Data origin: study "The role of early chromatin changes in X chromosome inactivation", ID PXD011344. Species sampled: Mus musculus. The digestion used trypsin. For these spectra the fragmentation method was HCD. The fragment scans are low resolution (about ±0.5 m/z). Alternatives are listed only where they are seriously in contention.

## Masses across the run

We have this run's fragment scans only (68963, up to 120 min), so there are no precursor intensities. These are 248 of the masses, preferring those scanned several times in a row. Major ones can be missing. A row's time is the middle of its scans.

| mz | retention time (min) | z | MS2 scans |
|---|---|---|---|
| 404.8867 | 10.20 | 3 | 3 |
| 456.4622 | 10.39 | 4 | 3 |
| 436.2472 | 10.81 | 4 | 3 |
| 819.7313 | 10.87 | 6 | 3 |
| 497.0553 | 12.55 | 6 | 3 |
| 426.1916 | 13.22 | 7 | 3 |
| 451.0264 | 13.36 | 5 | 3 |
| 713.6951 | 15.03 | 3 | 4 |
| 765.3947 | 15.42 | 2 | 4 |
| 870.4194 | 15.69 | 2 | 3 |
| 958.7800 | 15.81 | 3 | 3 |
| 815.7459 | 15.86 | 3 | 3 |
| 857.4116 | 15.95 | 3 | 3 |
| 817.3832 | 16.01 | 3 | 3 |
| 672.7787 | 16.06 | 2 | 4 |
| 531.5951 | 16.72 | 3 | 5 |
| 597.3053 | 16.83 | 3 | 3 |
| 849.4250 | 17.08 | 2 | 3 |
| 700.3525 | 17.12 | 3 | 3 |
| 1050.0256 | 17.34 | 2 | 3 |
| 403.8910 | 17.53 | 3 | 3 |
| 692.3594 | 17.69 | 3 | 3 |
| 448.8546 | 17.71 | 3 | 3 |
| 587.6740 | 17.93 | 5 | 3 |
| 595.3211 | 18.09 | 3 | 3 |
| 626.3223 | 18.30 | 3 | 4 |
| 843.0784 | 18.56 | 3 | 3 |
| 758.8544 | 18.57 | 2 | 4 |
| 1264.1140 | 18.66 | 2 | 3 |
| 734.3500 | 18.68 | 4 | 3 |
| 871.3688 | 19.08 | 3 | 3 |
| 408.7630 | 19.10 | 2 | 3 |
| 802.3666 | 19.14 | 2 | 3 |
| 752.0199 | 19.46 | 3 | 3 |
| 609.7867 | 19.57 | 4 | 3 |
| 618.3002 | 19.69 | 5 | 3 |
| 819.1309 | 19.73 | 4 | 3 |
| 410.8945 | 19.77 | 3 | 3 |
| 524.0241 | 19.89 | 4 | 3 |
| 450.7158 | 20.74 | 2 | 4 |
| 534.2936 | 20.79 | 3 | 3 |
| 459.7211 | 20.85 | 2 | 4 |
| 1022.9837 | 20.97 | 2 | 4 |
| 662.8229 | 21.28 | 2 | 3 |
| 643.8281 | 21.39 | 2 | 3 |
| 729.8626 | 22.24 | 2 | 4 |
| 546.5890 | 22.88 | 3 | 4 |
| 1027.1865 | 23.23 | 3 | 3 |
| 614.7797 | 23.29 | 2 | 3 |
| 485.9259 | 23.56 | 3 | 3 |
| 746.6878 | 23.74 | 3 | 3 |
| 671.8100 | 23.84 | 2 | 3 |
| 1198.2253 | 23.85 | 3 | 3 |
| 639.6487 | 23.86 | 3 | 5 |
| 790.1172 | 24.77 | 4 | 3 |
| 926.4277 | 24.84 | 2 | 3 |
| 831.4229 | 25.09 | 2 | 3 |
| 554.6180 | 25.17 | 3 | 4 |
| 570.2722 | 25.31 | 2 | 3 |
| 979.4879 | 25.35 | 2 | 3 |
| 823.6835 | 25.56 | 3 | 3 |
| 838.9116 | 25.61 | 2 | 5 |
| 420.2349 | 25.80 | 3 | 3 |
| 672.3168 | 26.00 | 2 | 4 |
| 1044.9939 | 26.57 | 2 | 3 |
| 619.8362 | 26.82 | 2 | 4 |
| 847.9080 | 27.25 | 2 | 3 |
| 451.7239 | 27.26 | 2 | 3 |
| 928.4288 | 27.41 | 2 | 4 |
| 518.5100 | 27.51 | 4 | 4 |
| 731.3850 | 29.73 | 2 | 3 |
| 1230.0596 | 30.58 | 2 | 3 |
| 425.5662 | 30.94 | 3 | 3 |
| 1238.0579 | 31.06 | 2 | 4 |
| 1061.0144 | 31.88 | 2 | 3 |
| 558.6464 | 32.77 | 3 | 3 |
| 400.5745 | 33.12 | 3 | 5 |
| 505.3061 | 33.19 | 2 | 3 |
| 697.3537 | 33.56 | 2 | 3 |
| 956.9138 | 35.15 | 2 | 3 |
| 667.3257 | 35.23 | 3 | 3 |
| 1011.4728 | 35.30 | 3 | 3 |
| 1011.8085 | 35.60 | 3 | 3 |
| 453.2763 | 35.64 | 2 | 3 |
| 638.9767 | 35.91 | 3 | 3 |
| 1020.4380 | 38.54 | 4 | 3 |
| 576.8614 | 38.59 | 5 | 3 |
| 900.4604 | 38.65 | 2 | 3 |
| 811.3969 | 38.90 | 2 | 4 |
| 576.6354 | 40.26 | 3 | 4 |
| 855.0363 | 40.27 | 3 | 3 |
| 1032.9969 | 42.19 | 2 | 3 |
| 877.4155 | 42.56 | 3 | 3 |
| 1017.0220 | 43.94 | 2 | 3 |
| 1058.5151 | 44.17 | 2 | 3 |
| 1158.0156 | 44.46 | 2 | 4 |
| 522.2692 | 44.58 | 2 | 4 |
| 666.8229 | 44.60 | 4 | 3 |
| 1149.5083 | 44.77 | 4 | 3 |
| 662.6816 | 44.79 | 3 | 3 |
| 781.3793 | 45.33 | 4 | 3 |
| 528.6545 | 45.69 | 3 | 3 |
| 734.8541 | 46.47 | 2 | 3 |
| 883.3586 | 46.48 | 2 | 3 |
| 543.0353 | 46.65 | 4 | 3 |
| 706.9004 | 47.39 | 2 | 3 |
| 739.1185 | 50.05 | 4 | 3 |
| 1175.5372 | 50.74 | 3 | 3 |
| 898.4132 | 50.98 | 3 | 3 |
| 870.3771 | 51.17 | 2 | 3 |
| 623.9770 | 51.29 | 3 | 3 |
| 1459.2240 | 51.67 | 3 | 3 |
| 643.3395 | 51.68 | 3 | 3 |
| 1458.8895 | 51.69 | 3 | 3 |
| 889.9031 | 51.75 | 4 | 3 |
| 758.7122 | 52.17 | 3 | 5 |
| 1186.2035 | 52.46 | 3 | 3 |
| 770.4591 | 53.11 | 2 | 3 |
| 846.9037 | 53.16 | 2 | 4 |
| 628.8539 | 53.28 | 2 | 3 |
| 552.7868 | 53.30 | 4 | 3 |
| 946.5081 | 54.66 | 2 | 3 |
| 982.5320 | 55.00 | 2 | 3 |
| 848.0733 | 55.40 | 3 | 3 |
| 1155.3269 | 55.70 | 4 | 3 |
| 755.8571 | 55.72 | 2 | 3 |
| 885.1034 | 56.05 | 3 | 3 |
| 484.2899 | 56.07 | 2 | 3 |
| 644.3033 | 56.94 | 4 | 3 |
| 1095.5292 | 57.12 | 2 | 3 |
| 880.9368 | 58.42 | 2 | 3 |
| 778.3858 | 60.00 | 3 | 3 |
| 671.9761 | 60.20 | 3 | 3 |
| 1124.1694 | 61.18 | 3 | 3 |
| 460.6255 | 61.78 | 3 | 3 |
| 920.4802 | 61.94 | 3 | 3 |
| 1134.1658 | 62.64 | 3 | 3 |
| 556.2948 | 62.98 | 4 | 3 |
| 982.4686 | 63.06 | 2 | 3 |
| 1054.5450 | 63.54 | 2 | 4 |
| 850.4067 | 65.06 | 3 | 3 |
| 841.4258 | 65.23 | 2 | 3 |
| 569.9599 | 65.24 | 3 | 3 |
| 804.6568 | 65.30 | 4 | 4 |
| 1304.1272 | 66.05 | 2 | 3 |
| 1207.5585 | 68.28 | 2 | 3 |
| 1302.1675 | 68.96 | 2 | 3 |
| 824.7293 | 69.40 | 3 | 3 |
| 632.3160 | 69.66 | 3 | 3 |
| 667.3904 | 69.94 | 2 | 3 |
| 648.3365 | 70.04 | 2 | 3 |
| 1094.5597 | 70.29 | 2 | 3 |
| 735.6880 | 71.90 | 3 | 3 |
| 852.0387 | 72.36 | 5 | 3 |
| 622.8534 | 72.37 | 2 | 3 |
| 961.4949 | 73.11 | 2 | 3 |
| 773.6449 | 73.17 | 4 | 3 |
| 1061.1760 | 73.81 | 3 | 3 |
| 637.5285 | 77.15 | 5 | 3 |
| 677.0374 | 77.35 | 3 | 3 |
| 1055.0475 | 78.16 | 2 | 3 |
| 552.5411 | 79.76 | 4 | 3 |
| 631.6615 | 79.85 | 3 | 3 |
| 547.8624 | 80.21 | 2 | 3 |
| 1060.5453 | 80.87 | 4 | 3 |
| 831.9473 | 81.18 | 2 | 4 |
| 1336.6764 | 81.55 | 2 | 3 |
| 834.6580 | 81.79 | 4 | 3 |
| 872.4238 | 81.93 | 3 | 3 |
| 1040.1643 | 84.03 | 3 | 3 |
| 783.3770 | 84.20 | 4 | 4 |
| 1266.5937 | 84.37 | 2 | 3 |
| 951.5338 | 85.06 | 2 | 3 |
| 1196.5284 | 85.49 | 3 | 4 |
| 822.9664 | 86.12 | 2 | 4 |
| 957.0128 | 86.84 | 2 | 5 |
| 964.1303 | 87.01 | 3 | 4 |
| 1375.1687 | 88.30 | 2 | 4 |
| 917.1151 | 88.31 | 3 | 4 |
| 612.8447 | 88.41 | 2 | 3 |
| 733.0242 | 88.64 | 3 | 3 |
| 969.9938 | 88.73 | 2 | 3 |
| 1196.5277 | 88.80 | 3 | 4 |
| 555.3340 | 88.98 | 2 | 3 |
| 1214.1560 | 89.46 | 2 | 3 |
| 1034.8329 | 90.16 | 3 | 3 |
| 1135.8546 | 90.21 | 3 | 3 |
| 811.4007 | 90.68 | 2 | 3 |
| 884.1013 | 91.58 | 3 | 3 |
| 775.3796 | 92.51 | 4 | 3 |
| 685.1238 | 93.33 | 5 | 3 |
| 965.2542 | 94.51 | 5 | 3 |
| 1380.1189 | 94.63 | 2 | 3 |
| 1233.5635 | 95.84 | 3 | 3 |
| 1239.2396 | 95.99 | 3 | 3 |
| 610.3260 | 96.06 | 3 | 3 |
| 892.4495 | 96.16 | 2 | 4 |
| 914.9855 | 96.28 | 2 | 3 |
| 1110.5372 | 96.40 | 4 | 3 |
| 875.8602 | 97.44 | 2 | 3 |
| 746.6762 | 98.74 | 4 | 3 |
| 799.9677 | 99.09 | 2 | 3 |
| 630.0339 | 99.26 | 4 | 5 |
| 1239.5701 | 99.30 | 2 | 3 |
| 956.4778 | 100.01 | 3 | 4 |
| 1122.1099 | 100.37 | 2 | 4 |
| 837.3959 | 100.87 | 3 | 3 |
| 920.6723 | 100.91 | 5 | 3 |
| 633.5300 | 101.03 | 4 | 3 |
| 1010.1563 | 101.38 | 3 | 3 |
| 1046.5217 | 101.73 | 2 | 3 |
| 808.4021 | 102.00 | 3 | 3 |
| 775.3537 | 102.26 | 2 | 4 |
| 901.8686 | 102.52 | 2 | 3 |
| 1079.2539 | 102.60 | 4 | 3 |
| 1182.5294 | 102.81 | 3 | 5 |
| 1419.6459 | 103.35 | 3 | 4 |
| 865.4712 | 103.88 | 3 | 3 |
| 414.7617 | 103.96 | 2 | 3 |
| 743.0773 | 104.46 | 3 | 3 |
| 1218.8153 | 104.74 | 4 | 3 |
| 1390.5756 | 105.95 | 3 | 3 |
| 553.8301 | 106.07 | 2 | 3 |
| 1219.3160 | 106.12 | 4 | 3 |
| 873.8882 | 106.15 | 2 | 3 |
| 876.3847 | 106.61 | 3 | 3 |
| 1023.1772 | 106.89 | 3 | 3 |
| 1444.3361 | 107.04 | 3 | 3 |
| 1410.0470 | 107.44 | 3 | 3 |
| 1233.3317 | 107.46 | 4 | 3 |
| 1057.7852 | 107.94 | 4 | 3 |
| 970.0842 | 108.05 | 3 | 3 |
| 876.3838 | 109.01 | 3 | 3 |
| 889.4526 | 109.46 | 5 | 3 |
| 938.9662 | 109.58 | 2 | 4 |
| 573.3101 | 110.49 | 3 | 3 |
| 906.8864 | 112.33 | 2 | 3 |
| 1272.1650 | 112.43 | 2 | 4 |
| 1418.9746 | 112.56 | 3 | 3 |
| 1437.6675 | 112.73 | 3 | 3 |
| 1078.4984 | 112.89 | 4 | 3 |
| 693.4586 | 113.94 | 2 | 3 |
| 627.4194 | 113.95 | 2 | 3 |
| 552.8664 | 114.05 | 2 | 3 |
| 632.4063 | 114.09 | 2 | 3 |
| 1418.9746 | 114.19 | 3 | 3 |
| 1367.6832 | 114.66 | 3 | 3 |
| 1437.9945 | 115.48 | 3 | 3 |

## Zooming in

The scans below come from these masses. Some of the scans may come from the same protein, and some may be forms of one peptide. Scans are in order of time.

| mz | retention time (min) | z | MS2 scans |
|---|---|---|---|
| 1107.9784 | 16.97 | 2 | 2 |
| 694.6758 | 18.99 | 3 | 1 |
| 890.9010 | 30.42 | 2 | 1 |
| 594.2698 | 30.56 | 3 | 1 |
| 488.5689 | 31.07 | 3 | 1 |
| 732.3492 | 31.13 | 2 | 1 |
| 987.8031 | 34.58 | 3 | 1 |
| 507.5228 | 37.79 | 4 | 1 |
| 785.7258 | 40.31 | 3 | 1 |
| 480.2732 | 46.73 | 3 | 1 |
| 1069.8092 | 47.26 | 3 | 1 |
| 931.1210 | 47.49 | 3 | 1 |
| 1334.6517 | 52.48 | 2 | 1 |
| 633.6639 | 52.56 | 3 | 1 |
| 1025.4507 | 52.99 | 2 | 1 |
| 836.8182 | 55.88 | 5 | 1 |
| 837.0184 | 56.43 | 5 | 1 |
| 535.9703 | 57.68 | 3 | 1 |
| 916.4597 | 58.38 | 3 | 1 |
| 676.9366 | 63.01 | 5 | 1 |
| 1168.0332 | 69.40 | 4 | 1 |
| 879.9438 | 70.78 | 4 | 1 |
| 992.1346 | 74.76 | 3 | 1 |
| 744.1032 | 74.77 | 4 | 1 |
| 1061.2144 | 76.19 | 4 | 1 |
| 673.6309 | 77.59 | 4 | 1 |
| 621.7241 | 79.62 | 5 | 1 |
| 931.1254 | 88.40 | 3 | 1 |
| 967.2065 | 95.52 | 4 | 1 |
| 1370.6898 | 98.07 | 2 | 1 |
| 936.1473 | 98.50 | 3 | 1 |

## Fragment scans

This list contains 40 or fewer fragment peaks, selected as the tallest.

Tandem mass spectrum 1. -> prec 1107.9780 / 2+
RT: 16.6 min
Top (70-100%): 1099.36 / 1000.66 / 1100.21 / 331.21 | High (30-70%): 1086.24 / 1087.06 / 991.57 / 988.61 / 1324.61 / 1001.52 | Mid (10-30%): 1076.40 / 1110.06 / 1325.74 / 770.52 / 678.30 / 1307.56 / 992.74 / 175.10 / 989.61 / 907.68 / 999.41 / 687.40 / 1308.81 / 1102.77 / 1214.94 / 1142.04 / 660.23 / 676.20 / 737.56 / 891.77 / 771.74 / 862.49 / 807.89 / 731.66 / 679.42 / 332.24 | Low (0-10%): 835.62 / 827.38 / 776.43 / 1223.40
Shortlist:
- TTSSANNPNLMYQDECDRR, probability 0.90
Peak identities:
ion	m/z
y1 or a2	175.10
y2	331.21
y5-18	660.23
b7	676.20
y5	678.30
y5 isotope	679.42
y12(2+)	770.52
y6-17	776.43
y13(2+)	827.38
b10	1000.66
b10 isotope	1001.52
parent-18(2+)	1099.36

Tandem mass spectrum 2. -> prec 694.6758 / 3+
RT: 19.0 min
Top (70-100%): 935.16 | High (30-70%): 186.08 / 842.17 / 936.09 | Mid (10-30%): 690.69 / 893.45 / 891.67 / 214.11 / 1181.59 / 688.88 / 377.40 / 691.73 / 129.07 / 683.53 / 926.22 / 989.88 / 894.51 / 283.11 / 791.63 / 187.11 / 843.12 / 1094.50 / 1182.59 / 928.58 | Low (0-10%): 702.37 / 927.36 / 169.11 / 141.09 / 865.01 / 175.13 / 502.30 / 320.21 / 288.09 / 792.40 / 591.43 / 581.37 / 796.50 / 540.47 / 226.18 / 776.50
Shortlist:
- NVSVTSEALSSNPSYNREK, probability 0.99
Peak identities:
ion	m/z
y1-18	129.07
a2	186.08
b2	214.11
b3-18	283.11
y10(2+)	591.43
y12(2+)	683.53
parent-18(3+)	688.88
y14(2+)	791.63
y6	796.50
y15(2+)	842.17
y16(2+)	891.67
y7	893.45
y7 isotope	894.51
y17(2+)	935.16
y9	1094.50
y10	1181.59
y10 isotope	1182.59

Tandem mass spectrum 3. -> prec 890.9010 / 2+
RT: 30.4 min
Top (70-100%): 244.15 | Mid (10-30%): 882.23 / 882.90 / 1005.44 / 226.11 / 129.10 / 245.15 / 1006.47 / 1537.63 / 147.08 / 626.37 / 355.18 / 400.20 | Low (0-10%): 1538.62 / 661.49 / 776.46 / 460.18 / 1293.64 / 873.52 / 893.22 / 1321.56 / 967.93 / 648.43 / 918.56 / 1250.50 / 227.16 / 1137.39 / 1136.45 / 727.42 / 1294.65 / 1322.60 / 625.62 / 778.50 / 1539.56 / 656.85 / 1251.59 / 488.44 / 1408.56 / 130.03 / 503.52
Shortlist:
- RGWPETYDMNASEPK, probability 0.99
Peak identities:
ion	m/z
a1 or y1-18	129.10
y1	147.08
y2-18	226.11
y2	244.15
y3-18	355.18
b3	400.20
y4	460.18
b5	626.37
b11(2+)	661.49
b6	727.42
y7	776.46
b8	1005.44
b8 isotope	1006.47
b9	1136.45
y10-18	1137.39
b10	1250.50
b10 isotope	1251.59
a11	1293.64
b11	1321.56
b11 isotope	1322.60
b12	1408.56
b13	1537.63
b13 isotope	1538.62

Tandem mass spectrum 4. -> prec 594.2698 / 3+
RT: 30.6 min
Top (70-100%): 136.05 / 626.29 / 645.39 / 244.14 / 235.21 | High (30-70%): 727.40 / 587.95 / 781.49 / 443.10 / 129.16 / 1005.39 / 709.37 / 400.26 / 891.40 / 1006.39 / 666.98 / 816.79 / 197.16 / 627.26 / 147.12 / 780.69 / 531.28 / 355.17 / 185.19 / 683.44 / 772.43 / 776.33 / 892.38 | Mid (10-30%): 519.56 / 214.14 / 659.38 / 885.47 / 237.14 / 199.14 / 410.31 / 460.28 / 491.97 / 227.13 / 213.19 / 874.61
Same neutral mass as scan 3, in a different charge state and at about the same time. Shared peaks include scan 3's b3, b5, b6, b8, y1, y2, y4 and y7.
Shortlist:
- RGWPETYDMNASEPK, probability 0.99
Peak identities:
ion	m/z
a1	129.16
imm Y	136.05
y1	147.12
b2	214.14
y2-17	227.13
y2	244.14
b3	400.26
y4	460.28
y5	531.28
b5	626.29
b5 isotope	627.26
y6	645.39
b6-18	709.37
b6	727.40
y7	776.33
y8	891.40
y8 isotope	892.38
b8	1005.39
b8 isotope	1006.39

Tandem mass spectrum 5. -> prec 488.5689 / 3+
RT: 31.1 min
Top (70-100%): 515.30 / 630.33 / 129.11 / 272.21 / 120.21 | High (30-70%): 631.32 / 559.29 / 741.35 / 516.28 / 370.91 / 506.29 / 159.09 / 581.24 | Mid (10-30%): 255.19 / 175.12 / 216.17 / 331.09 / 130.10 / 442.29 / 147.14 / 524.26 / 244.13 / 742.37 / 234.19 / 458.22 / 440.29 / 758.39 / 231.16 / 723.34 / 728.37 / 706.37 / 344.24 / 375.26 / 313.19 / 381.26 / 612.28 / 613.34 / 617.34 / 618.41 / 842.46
Shortlist:
- SKDVEFQDGWPR, probability 0.99
Peak identities:
ion	m/z
imm F	120.21
imm W	159.09
y1	175.12
b2	216.17
y2-17	255.19
y2	272.21
b3-18	313.19
b3	331.09
y3-18	440.29
y3	458.22
y4	515.30
y4 isotope	516.28
b5	559.29
y5-18	612.28
y5	630.33
y5 isotope	631.32
b6	706.37
y6	758.39

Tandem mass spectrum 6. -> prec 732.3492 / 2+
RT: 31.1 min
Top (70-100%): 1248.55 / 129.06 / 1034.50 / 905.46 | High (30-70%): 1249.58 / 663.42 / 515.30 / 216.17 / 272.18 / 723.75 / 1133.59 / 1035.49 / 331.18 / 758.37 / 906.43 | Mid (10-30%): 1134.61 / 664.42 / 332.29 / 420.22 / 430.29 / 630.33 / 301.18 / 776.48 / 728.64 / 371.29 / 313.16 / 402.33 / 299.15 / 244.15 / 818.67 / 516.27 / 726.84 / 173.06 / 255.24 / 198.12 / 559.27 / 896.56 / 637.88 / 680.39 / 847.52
Same neutral mass as scan 5, at another charge and at about the same time. Recurring here: that scan's b2, b3, b5, y2, y4, y5 and y6.
Shortlist:
- SKDVEFQDGWPR, probability 0.99
Peak identities:
ion	m/z
b2-18	198.12
b2	216.17
y2-17	255.24
y2	272.18
b3-18	313.16
b3	331.18
a4	402.33
b4	430.29
y4	515.30
y4 isotope	516.27
b5	559.27
y5	630.33
parent-18(2+)	723.75
y6	758.37
y7	905.46
y7 isotope	906.43
y8	1034.50
y8 isotope	1035.49
y9	1133.59
y9 isotope	1134.61
y10	1248.55
y10 isotope	1249.58

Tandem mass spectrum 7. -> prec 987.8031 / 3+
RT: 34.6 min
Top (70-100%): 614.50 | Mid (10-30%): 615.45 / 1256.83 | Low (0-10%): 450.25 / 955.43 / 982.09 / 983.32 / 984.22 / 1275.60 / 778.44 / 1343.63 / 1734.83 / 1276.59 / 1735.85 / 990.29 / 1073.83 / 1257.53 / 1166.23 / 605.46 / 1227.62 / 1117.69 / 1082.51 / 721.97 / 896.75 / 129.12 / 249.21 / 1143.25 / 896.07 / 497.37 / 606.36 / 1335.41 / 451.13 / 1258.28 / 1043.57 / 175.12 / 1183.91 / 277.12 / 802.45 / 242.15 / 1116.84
Shortlist:
- LYSSGSCTPPGLVGGSRDPPRQPSDMGSR, probability 0.90
Peak identities:
ion	m/z
y1	175.12
y4	450.25
y11(2+)	614.50
parent-18(3+)	982.09
y21(2+)	1082.51
b25(2+)	1256.83
b18	1734.83
b18 isotope	1735.85

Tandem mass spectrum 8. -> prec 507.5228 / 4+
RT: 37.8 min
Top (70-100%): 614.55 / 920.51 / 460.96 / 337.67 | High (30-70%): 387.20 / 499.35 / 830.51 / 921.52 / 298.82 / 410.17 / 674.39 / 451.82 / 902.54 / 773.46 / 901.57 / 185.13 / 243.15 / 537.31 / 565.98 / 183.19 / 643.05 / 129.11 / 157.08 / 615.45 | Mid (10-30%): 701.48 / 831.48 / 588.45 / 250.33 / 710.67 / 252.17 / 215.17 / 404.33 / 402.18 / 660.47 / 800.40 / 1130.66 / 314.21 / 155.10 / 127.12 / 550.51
Shortlist:
- SKDAPPFGPPIPNGTTFRK, probability 0.90
Peak identities:
ion	m/z
y1-18	129.11
b5(2+)	250.33
b6(2+)	298.82
b3-17	314.21
b4	402.18
y11(3+)	410.17
y8(2+)	460.96
b5	499.35
y10(2+)	565.98
y11(2+)	614.55
y12(2+)	643.05
b8	800.40
y8	920.51
y8 isotope	921.52
y10	1130.66

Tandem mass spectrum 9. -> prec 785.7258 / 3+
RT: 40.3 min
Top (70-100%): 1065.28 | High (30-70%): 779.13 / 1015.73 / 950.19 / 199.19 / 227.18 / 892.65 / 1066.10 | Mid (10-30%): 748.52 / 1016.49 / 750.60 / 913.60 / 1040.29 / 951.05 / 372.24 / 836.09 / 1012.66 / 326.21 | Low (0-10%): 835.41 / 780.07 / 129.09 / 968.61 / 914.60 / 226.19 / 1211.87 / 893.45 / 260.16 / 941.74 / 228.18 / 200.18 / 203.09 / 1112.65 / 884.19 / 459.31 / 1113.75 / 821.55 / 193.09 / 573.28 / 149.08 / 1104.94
Shortlist:
- LIVMDNLGPEQERDTGQSPQK, probability 0.99
Peak identities:
ion	m/z
y1-18	129.09
a2	199.19
b2	227.18
b3	326.21
y3	372.24
y4	459.31
y10(2+)	573.28
b13(2+)	748.52
y13(2+)	750.60
y14(2+)	779.13
y15(2+)	835.41
y16(2+)	892.65
y17(2+)	950.19
y18(2+)	1015.73
y19(2+)	1065.28
b20(2+)	1104.94
y20-18(2+)	1112.65

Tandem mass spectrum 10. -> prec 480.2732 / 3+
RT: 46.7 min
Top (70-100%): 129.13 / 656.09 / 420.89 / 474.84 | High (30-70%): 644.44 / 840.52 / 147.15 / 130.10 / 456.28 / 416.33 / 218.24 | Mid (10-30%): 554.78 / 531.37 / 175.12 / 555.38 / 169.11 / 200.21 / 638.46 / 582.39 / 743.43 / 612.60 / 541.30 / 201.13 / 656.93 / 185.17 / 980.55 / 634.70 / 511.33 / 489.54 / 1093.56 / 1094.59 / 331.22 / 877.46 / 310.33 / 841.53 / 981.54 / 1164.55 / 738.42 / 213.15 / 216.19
Shortlist:
- KSDVFRDFLLAK, probability 0.99
Peak identities:
ion	m/z
y1-18	129.13
y1	147.15
y2-18	200.21
b2	216.19
y2	218.24
y3 or b3	331.22
b8-18(2+)	489.54
b9(2+) or y9(2+)	554.78
y10(2+)	612.60
y11(2+)	656.09

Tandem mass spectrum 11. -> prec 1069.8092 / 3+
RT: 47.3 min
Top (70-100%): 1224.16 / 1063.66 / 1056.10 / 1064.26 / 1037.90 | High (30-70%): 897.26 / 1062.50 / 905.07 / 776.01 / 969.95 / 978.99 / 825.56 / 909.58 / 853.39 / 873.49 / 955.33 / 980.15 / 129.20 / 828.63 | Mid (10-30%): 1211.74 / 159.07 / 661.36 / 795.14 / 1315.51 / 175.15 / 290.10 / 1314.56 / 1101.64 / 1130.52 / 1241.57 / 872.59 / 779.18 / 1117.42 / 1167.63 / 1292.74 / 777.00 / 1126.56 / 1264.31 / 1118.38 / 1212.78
Shortlist:
- LADNQNKDQVTTLDVHVCDCEGTVNNCMK, probability 0.60
- none of these, probability 0.40
Peak identities:
ion	m/z
y1-18	129.20
y18(3+)	661.36
b14(2+)	779.18
b15(2+)	828.63
b16(2+)	897.26
b25(3+)	905.07
b10	1126.56
b23-18(2+)	1241.57

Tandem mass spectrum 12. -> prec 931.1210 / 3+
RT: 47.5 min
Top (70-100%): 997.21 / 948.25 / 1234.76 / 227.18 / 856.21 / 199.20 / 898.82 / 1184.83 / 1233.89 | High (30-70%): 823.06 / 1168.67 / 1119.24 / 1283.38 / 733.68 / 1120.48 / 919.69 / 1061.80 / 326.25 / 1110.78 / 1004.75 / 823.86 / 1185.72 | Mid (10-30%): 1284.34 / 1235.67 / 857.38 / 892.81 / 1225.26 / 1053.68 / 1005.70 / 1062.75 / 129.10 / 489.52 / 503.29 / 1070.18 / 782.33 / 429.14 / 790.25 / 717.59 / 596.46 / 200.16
Shortlist:
- LIVMDNLGPEQERDTGS(+79.97)PQKSLQR, probability 0.80
- none of these, probability 0.20
Peak identities:
ion	m/z
a2	199.20
b2	227.18
b3	326.25
y4	503.29
b7-17 or y13-18(2+)	782.33
y21-98(3+)	790.25
parent-98(3+)	898.82
y17(2+)	997.21
y18(2+)	1053.68
y19(2+)	1110.78
y20-98(2+)	1119.24
y21(2+)	1233.89
y22(2+)	1283.38

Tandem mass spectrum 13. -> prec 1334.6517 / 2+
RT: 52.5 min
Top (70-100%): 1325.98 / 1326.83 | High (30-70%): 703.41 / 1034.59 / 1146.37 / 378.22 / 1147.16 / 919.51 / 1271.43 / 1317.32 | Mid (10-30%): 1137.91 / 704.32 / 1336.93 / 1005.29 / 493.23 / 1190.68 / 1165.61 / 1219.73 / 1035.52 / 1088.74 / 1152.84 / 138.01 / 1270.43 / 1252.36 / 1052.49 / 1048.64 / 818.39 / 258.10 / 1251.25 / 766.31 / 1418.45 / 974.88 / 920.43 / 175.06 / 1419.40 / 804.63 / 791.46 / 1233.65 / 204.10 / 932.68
Shortlist:
- TRQEYLKDLAENCVSNTPIDSSGK, probability 0.90
Peak identities:
ion	m/z
y2	204.10
b2	258.10
y4	378.22
y5	493.23
y7	703.41
y7 isotope	704.32
b6	791.46
y16(2+)	818.39
b7	919.51
b7 isotope	920.43
b8	1034.59
b8 isotope	1035.52
b19(2+)	1088.74
b20(2+)	1146.37
a10	1190.68
parent-18(2+)	1325.98

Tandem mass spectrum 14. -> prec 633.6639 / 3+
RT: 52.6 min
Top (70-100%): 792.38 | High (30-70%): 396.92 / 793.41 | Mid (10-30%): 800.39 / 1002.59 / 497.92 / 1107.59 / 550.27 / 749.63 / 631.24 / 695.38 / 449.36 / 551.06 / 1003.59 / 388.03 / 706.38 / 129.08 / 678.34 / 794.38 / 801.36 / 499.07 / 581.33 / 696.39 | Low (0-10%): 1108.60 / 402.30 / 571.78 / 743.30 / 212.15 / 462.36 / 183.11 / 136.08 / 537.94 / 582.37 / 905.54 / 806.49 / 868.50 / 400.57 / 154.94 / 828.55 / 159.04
Against scan 8, this peptide measures about 128.09 Da lighter. Shared peaks include scan 8's b4 and b8. Shifted by that mass, divided by the ion's charge: scan 8's y8 to 792.38 (y7 here), y8(2+) to 396.92 (y7(2+) here), y10 to 1002.59 (y9 here), y11(2+) to 550.27 (y10(2+) here).
Shortlist:
- SKDAPPFGPPIPNGTTFR, probability 0.99
Peak identities:
ion	m/z
y3(2+)	212.15
y7(2+)	396.92
b8(2+)	400.57
b4	402.30
b9(2+)	449.36
b10(2+)	497.92
y10(2+)	550.27
y5	581.33
y6-17	678.34
y6	695.38
y6 isotope	696.39
b7	743.30
y14(2+)	749.63
y7	792.38
y7 isotope	793.41
b8	800.39
b8 isotope	801.36
y8	905.54
y9	1002.59
y9 isotope	1003.59
b11	1107.59
b11 isotope	1108.60

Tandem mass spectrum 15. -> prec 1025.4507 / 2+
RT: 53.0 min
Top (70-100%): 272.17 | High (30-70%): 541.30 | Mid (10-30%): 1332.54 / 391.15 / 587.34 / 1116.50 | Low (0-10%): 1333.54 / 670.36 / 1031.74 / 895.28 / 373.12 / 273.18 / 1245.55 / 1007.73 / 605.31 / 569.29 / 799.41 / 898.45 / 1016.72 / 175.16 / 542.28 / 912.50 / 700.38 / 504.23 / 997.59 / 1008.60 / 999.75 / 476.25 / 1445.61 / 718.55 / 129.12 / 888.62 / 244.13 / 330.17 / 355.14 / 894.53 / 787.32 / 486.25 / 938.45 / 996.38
Shortlist:
- SSSEITLSECDVEEPGDPR, probability 0.99
Peak identities:
ion	m/z
b3-18	244.13
y2	272.17
b4-18	373.12
b4	391.15
a5	476.25
b5-18	486.25
b5	504.23
y5	541.30
y5 isotope	542.28
b6-18	587.34
b6	605.31
y6	670.36
b7-18	700.38
b7	718.55
b8-18	787.32
y7	799.41
y16(2+)	895.28
y8	898.45
y17(2+)	938.45
y9-17	996.38
parent-18(2+)	1016.72
y10	1116.50
y11	1245.55
y12	1332.54
y12 isotope	1333.54
y13	1445.61

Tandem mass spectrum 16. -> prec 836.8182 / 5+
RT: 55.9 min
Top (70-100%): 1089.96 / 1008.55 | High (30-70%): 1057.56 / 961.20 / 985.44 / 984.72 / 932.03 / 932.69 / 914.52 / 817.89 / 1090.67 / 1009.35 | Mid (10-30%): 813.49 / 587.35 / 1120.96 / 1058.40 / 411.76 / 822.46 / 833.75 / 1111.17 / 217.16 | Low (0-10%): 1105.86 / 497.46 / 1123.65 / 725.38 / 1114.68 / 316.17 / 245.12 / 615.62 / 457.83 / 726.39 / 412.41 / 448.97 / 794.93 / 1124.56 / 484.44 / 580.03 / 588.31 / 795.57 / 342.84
Shortlist:
- RPVSFPETPFAASPAGADRVPPYRQPSGSFSTPGSATYAR, probability 0.90
Peak identities:
ion	m/z
b6(2+)	342.84
y8(2+)	411.76
b8(2+)	457.83
b10(2+)	580.03
b5	587.35
b5 isotope	588.31
b11(2+)	615.62
y7	725.38
y22(3+)	794.93
b7-18	795.57
b7	813.49
y8	822.46
b8	914.52
y27(3+)	932.03
y29(3+)	984.72
y30(3+) or b29(3+)	1008.55
y31(3+) or b30(3+)	1057.56
y32(3+)	1089.96
y33(3+)	1123.65

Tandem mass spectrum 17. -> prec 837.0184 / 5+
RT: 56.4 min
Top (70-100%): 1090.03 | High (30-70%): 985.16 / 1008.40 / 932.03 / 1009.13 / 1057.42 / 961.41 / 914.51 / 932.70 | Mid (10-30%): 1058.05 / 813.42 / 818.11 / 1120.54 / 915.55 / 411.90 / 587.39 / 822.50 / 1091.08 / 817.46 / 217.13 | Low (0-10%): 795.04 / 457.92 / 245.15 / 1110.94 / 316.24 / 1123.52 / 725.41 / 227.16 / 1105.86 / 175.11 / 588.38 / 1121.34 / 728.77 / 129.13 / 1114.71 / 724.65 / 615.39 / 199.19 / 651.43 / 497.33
Shortlist:
- RPVSFPETPFAASPAGADRVPPYRQPSGSFSTPGSATYAR selected as M+1, probability 0.35
- none of these, probability 0.65
Peak identities:
ion	m/z
a1	129.13
y1	175.11
y8(2+)	411.90
b8(2+)	457.92
b5	587.39
b5 isotope	588.38
b11(2+)	615.39
y7	725.41
y22(3+)	795.04
b7	813.42
y8	822.50
b8	914.51
b8 isotope	915.55
y27(3+)	932.03
y30(3+)	1008.40
y31(3+)	1057.42
y32(3+)	1090.03
b32(3+)	1120.54
y33(3+)	1123.52

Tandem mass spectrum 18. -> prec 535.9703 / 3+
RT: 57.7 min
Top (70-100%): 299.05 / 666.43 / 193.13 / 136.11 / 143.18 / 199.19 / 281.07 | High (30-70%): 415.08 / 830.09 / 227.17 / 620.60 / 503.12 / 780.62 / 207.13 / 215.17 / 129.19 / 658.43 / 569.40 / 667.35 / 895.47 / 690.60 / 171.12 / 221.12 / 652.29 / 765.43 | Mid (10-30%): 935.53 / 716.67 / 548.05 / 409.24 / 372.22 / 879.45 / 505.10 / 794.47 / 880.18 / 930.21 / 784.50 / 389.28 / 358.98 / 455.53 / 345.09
Shortlist:
- LILEELTQPSHLGR, probability 0.99
Peak identities:
ion	m/z
a2	199.19
b2	227.17
y3	345.09
y9(2+)	505.10
y5 or y10(2+)	569.40
y6	666.43
y6 isotope	667.35
y12(2+)	690.60
b13(2+)	716.67
y7	794.47
y8	895.47

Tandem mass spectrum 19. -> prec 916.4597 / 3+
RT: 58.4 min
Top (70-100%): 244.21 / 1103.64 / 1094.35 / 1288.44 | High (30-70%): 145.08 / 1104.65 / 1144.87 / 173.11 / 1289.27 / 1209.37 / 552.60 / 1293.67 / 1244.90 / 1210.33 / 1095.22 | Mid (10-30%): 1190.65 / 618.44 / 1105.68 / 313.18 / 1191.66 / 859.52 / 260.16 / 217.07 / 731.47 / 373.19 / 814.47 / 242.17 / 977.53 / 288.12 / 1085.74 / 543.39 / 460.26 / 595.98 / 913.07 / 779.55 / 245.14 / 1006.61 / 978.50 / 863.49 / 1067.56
Shortlist:
- TASAETPRPSQLSQCSPFQLSTSVPK, probability 0.99
Peak identities:
ion	m/z
a2	145.08
b2	173.11
b3-18	242.17
y2	244.21
b3	260.16
b4-18	313.18
b5	460.26
y10(2+)	552.60
y11(2+)	595.98
y6	618.44
y7	731.47
b15(2+)	779.55
b8	814.47
y8	859.52
y9	1006.61
y20(2+)	1094.35
y10	1103.64
y10 isotope	1104.65
y21(2+)	1144.87
y11	1190.65
y11 isotope	1191.66
y22(2+)	1209.37
y23(2+)	1244.90
y24(2+)	1288.44
y12	1293.67

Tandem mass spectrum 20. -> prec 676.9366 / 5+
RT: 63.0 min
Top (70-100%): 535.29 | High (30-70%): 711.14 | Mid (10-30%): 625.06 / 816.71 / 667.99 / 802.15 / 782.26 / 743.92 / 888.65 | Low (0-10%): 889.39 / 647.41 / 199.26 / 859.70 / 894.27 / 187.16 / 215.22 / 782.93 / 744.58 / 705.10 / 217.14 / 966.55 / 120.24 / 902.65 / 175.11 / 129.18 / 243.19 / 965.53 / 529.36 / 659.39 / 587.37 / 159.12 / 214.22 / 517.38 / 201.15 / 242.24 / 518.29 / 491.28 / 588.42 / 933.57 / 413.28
Shortlist:
- SSSEITLSECDVEEPGDPRGTRHPGVLPLFR, probability 0.90
Peak identities:
ion	m/z
imm F	120.24
y17(3+)	625.06
y18(3+)	667.99
y19(3+)	711.14
y20(3+)	743.92
y6	744.58
y21(3+)	782.26
y14(2+)	802.15
y22(3+)	816.71

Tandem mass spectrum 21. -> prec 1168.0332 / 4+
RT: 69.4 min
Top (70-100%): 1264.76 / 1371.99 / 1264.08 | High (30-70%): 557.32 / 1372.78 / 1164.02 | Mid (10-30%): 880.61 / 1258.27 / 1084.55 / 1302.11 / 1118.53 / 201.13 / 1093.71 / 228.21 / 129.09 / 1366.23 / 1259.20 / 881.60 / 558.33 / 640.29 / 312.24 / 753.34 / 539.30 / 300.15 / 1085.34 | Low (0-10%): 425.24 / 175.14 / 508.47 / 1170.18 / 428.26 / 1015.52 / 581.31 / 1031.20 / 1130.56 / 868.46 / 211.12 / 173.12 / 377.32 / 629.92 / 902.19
Shortlist:
- TVVKEPLLPPDDDTRDNVYYYDEEGGGEEDQDFDLSQLHR, probability 0.90
Peak identities:
ion	m/z
a2	173.12
y1	175.14
b2	201.13
b3	300.15
y2	312.24
y6(2+)	377.32
y3	425.24
b4	428.26
y8(2+)	508.47
b5-18	539.30
b5	557.32
b5 isotope	558.33
y10(2+)	629.92
y5	640.29
y6	753.34
y7	868.46
b8	880.61
b8 isotope	881.60
y16(2+)	902.19
y8	1015.52
y18(2+)	1031.20
b19(2+) or y27(3+)	1084.55
y9	1130.56
y20(2+)	1170.18
y32(3+)	1264.08
y35(3+)	1371.99

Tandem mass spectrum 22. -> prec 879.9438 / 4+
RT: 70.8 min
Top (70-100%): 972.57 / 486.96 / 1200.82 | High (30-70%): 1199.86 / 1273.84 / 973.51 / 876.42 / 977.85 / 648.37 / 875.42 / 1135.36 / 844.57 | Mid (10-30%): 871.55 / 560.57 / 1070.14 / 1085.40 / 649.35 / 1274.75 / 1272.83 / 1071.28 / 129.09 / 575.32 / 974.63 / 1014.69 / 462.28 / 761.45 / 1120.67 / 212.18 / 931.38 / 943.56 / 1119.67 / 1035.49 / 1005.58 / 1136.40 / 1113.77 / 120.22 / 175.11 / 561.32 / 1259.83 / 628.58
Shortlist:
- SKPSYEVLTVQEPPRIEDAEEFPNLSVASER, probability 0.90
Peak identities:
ion	m/z
imm F	120.22
y1	175.11
y4	462.28
y9(2+)	486.96
y10(2+)	560.57
y6	648.37
y7	761.45
y8	875.42
y9	972.57
y9 isotope	973.51
b17(2+)	977.85
b9	1005.58
b18(2+)	1035.49
y10	1119.67
b20(2+)	1135.36
b21(2+)	1199.86

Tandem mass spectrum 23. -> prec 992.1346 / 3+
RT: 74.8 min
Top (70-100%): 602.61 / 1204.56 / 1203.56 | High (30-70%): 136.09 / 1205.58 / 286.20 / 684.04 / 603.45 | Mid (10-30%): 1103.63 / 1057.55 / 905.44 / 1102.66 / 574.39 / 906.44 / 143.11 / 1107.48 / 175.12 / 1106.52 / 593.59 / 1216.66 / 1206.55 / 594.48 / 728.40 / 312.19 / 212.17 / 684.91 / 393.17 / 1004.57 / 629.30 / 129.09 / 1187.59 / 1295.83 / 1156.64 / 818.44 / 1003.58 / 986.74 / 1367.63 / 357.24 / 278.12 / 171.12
Shortlist:
- GLDVEDVKFVINYDYPN(+0.98)SSEDYVHR, probability 0.45
- GLDVEDVKFVINYDYPNSSEDYVHR selected as M+1, probability 0.35
- none of these, probability 0.20
Peak identities (first sequence):
ion	m/z
imm Y	136.09
a2	143.11
b2	171.12
y1	175.12
b3	286.20
y2	312.19
a4	357.24
y4	574.39
y10(2+)	602.61
b6	629.30
b7	728.40
y6	818.44
y7	905.44
y16(2+)	986.74
b9	1003.58
b10	1102.66
y9	1107.48
y10	1204.56
y10 isotope	1205.58
y21(2+)	1295.83
y11	1367.63

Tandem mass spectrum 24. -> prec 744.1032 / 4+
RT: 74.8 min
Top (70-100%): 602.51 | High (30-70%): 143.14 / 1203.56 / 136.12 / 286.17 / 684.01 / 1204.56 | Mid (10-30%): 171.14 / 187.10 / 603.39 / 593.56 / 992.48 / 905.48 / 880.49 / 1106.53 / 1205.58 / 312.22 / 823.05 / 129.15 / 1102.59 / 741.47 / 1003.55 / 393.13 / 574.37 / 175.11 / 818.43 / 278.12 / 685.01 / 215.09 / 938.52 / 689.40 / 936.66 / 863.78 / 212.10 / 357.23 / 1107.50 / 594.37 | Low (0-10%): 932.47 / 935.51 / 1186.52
Shortlist:
- GLDVEDVKFVINYDYPNSSEDYVHR, probability 0.99
Peak identities:
ion	m/z
imm Y	136.12
a2	143.14
b2	171.14
y1	175.11
b3	286.17
y2	312.22
a4	357.23
y4	574.37
y10(2+)	602.51
y11(2+)	684.01
y5	689.40
y12(2+)	741.47
y6	818.43
y13(2+)	823.05
y21(3+)	863.78
y7	905.48
y23(3+)	935.51
y15(2+)	936.66
y8	992.48
b9	1003.55
b10	1102.59
y9	1106.53
y9 isotope	1107.50
y10-17	1186.52
y10	1203.56
y10 isotope	1204.56

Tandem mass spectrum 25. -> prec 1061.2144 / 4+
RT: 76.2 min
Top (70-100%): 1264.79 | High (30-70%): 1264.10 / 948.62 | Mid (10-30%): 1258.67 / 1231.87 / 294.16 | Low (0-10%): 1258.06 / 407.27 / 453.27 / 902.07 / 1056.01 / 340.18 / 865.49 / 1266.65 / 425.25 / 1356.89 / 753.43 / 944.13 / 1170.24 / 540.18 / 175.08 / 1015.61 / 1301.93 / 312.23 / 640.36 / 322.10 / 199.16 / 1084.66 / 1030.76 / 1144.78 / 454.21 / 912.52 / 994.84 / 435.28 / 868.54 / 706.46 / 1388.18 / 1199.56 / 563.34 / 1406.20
Against scan 21, the neutral mass is about 427.28 Da lighter. The peaks in common include that scan's y3, y5, y6, y7, y8, y16(2+), y20(2+) and y32(3+). Moved by the same mass: scan 21's b8 to 453.27 (b4 here).
Shortlist:
- EPLLPPDDDTRDNVYYYDEEGGGEEDQDFDLSQLHR, probability 0.90
Peak identities:
ion	m/z
y1	175.08
a2	199.16
y2-18	294.16
b3-18	322.10
b3	340.18
y3-18	407.27
y3	425.25
b4-18	435.28
b4	453.27
y5	640.36
y6	753.43
y7	868.54
y16(2+)	902.07
y8	1015.61
y20(2+)	1170.24
y31(3+)	1231.87
y32-18(3+)	1258.06
y10	1258.67
y32(3+)	1264.10

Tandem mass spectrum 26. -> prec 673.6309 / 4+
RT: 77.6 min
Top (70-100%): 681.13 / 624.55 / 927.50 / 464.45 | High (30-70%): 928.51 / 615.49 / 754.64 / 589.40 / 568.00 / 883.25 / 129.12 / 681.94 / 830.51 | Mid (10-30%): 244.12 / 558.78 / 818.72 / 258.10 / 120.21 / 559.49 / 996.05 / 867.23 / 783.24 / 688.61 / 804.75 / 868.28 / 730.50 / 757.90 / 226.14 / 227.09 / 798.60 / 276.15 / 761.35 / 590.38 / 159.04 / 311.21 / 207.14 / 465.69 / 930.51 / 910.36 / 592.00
Shortlist:
- KRHIGNDIVTIIFQEPGALPFTPK, probability 0.90
Peak identities:
ion	m/z
imm F	120.21
y1-18	129.12
y2-18	226.14
y2	244.12
y9(2+)	464.45
b10(2+)	568.00
y5	589.40
y5 isotope	590.38
b11(2+)	624.55
b12(2+)	681.13
b13(2+)	754.64
b21(3+)	783.24
b14(2+)	818.72
y8	830.51
b15(2+)	883.25
y9	927.50
y9 isotope	928.51

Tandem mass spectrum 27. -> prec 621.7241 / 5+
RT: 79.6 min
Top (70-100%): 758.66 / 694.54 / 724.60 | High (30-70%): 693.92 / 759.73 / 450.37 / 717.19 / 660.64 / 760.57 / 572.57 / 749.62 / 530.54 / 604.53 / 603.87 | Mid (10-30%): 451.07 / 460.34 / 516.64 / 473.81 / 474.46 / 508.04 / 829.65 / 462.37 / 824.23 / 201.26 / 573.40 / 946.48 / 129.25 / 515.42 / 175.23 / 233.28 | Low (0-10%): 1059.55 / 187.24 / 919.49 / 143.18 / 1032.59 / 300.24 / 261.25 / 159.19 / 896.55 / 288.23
Shortlist:
- IFYGRGDHIFLQAAEGSVEDIRDIVQR, probability 0.99
Peak identities:
ion	m/z
y1	175.23
a2	233.28
b2	261.25
y7(2+)	450.37
b8(2+)	473.81
y8(2+)	508.04
y4	515.42
b9(2+)	530.54
y9(2+)	572.57
b10(2+)	603.87
b11(2+)	660.64
y12(2+)	693.92
b6	694.54
b12(2+)	724.60
y13(2+)	758.66
y15(2+)	829.65
b8	946.48
b9	1059.55

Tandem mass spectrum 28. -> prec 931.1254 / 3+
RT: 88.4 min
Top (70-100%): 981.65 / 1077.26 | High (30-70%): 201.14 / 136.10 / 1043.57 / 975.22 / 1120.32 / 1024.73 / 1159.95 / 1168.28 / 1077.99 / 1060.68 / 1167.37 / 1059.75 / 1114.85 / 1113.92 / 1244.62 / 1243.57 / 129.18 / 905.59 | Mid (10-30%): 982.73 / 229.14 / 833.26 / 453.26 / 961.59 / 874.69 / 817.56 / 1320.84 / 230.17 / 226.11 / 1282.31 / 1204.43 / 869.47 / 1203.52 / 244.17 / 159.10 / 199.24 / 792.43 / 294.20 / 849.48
Shortlist:
- DLTQNTAVSINFKDPQFAEDYVFK selected as M+1, probability 0.35
- DLTQNTAVSIN(+0.98)FKDPQFAEDYVFK, probability 0.30
- DLTQNTAVSINFKDPQ(+0.98)FAEDYVFK, probability 0.15
- none of these, probability 0.20
Peak identities (first sequence):
ion	m/z
y1-18	129.18
imm Y	136.10
a2	201.14
b2	229.14
y2	294.20
y13(2+)	817.56
y14(2+)	874.69
b10	1043.57
y18(2+)	1059.75
b19(2+)	1060.68
y20(2+)	1167.37
y10	1243.57

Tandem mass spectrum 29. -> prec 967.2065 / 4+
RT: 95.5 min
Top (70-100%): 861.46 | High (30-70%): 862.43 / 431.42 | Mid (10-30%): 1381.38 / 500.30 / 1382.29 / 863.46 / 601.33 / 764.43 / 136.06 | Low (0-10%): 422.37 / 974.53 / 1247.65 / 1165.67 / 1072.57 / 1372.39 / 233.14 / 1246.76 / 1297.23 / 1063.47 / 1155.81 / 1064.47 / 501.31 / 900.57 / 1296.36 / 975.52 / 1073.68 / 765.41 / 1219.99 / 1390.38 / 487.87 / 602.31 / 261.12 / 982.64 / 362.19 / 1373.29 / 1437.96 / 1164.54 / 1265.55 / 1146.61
Shortlist:
- TDSTGTHSLYTTYQDYEIMFHVSTLLPYTPNNR, probability 0.90
Peak identities:
ion	m/z
imm Y	136.06
y7-18(2+)	422.37
y7(2+)	431.42
y8(2+)	487.87
y4	500.30
y4 isotope	501.31
y5	601.33
y5 isotope	602.31
y6	764.43
y6 isotope	765.41
y7	861.46
y7 isotope	862.43
b9	900.57
y8	974.53
y8 isotope	975.52
b17(2+)	982.64
b10	1063.47
y19(2+)	1155.81
b11	1164.54
b21(2+)	1246.76
b12-18	1247.65
b12	1265.55
b22(2+)	1296.36
b24-18(2+)	1381.38
b24(2+)	1390.38

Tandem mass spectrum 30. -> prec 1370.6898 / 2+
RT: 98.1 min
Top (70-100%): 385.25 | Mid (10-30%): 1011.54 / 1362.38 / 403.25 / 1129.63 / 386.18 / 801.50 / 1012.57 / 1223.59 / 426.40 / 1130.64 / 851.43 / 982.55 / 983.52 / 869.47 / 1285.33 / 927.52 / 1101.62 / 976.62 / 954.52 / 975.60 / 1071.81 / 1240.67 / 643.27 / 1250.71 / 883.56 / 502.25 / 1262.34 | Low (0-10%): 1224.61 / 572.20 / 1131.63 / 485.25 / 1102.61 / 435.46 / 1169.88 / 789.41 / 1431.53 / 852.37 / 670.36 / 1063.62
Shortlist:
- RLDPGMMPLPDTAAGLEWSSLVNAAK, probability 0.99
Peak identities:
ion	m/z
b3	385.25
y4	403.25
y5-17	485.25
y5	502.25
b6	670.36
y8	789.41
b7	801.50
b17(2+)	883.56
y9	975.60
b18(2+)	976.62
b9	1011.54
b9 isotope	1012.57
b20(2+)	1063.62
y21(2+)	1101.62
b11	1223.59
b11 isotope	1224.61
b24(2+)	1262.34

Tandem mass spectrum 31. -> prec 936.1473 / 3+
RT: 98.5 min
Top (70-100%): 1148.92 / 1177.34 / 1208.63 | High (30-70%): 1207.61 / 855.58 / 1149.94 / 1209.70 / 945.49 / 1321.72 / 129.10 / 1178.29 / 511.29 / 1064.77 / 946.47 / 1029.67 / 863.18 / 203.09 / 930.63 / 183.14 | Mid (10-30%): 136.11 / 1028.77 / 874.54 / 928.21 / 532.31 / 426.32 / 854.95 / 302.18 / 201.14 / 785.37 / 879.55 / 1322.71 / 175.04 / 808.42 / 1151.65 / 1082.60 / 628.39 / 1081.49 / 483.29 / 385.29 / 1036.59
Shortlist:
- WGPLGPAASNMPLLGDVGKPVADMVEGK, probability 0.90
Peak identities:
ion	m/z
y1-18	129.10
a4	426.32
a5	483.29
b5	511.29
y24(3+)	785.37
y26(3+)	855.58
y17(2+)	863.18
y27(3+)	874.54
y9	945.49
y9 isotope	946.47
y21(2+)	1064.77
b11	1082.60
y23(2+)	1148.92
a12	1151.65
y24(2+)	1177.34
b27-18(2+)	1321.72

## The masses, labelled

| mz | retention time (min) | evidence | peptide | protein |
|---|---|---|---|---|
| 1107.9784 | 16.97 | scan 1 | TTSSANNPNLMYQDECDRR | Ddx17 |
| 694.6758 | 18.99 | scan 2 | NVSVTSEALSSNPSYNREK | Secisbp2 |
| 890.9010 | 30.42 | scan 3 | RGWPETYDMNASEPK | Sipa1l3 |
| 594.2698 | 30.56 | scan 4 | RGWPETYDMNASEPK | Sipa1l3 |
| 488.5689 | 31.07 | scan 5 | SKDVEFQDGWPR | Sipa1l3 |
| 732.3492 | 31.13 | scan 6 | SKDVEFQDGWPR | Sipa1l3 |
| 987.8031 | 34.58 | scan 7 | LYSSGSCTPPGLVGGSRDPPRQPSDMGSR | Sipa1l3 |
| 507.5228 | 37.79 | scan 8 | SKDAPPFGPPIPNGTTFRK | Sipa1l3 |
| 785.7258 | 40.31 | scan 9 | LIVMDNLGPEQERDTGQSPQK | Sipa1l3 |
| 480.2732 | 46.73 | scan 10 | KSDVFRDFLLAK | Sipa1l3 |
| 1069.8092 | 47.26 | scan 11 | LADNQNKDQVTTLDVHVCDCEGTVNNCMK (uncertain) | Cdh1, if the peptide is right |
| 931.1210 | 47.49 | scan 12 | LIVMDNLGPEQERDTGS(+79.97)PQKSLQR (uncertain) | a variant or close relative of Sipa1l3, if the peptide is right |
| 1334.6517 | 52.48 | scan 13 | TRQEYLKDLAENCVSNTPIDSSGK | Sipa1l3 |
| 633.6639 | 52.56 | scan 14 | SKDAPPFGPPIPNGTTFR | Sipa1l3 |
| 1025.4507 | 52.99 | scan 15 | SSSEITLSECDVEEPGDPR | Sipa1l3 |
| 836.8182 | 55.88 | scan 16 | RPVSFPETPFAASPAGADRVPPYRQPSGSFSTPGSATYAR | Sipa1l3 |
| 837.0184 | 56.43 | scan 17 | RPVSFPETPFAASPAGADRVPPYRQPSGSFSTPGSATYAR selected as M+1 (only a guess) | Sipa1l3, if the peptide is right |
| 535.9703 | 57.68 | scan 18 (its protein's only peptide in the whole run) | LILEELTQPSHLGR | Ccdc18 (rests on one peptide) |
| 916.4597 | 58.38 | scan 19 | TASAETPRPSQLSQCSPFQLSTSVPK | Sipa1l3 |
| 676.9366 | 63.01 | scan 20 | SSSEITLSECDVEEPGDPRGTRHPGVLPLFR | Sipa1l3 |
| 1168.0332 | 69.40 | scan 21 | TVVKEPLLPPDDDTRDNVYYYDEEGGGEEDQDFDLSQLHR | Cdh1 |
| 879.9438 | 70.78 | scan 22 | SKPSYEVLTVQEPPRIEDAEEFPNLSVASER | Secisbp2 |
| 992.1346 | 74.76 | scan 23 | GLDVEDVKFVINYDYPN(+0.98)SSEDYVHR (only a guess) | Ddx17, if the peptide is right |
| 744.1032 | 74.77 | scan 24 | GLDVEDVKFVINYDYPNSSEDYVHR | Ddx17 |
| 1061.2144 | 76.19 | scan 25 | EPLLPPDDDTRDNVYYYDEEGGGEEDQDFDLSQLHR | Cdh1 |
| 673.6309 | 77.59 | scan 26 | KRHIGNDIVTIIFQEPGALPFTPK | Sipa1l3 |
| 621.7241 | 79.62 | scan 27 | IFYGRGDHIFLQAAEGSVEDIRDIVQR | Sipa1l3 |
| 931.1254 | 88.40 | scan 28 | DLTQNTAVSINFKDPQFAEDYVFK selected as M+1 (only a guess) | Xrn2, if the peptide is right |
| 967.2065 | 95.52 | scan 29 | TDSTGTHSLYTTYQDYEIMFHVSTLLPYTPNNR | Sipa1l3 |
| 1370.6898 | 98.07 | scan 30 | RLDPGMMPLPDTAAGLEWSSLVNAAK | Sipa1l3 |
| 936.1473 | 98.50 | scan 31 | WGPLGPAASNMPLLGDVGKPVADMVEGK | Secisbp2 |

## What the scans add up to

- Scans 1 and 24: 2 peptides of Probable ATP-dependent RNA helicase DDX17 (Ddx17, Q501J6). These scans cover residues 402-426 and 490-508 of its 650 residues. Scan 23 may belong here too.
- Scans 2, 22 and 31: 3 peptides of Selenocysteine insertion sequence-binding protein 2 (Secisbp2, Q3U1C4). These scans cover residues 244-271, 338-356 and 388-418 of its 858 residues.
- Scans 3, 4, 5, 6, 7, 8, 9, 10, 13, 14, 15, 16, 19, 20, 26, 27, 29 and 30: 16 peptides of Signal-induced proliferation-associated 1-like protein 3 (Sipa1l3, G3X9J0). These scans cover residues 140-151, 164-194, 671-703, 709-732, 764-793, 814-837, 922-948, 1042-1056, 1126-1165, 1374-1402, 1412-1437, 1511-1531 and 1628-1653 of its 1776 residues. Scans 12 and 17 may belong here too.
- Scans 21 and 25: 2 peptides of Cadherin-1 (Cdh1, P09803). These scans cover residues 737-776 of its 884 residues. Scan 11 may belong here too.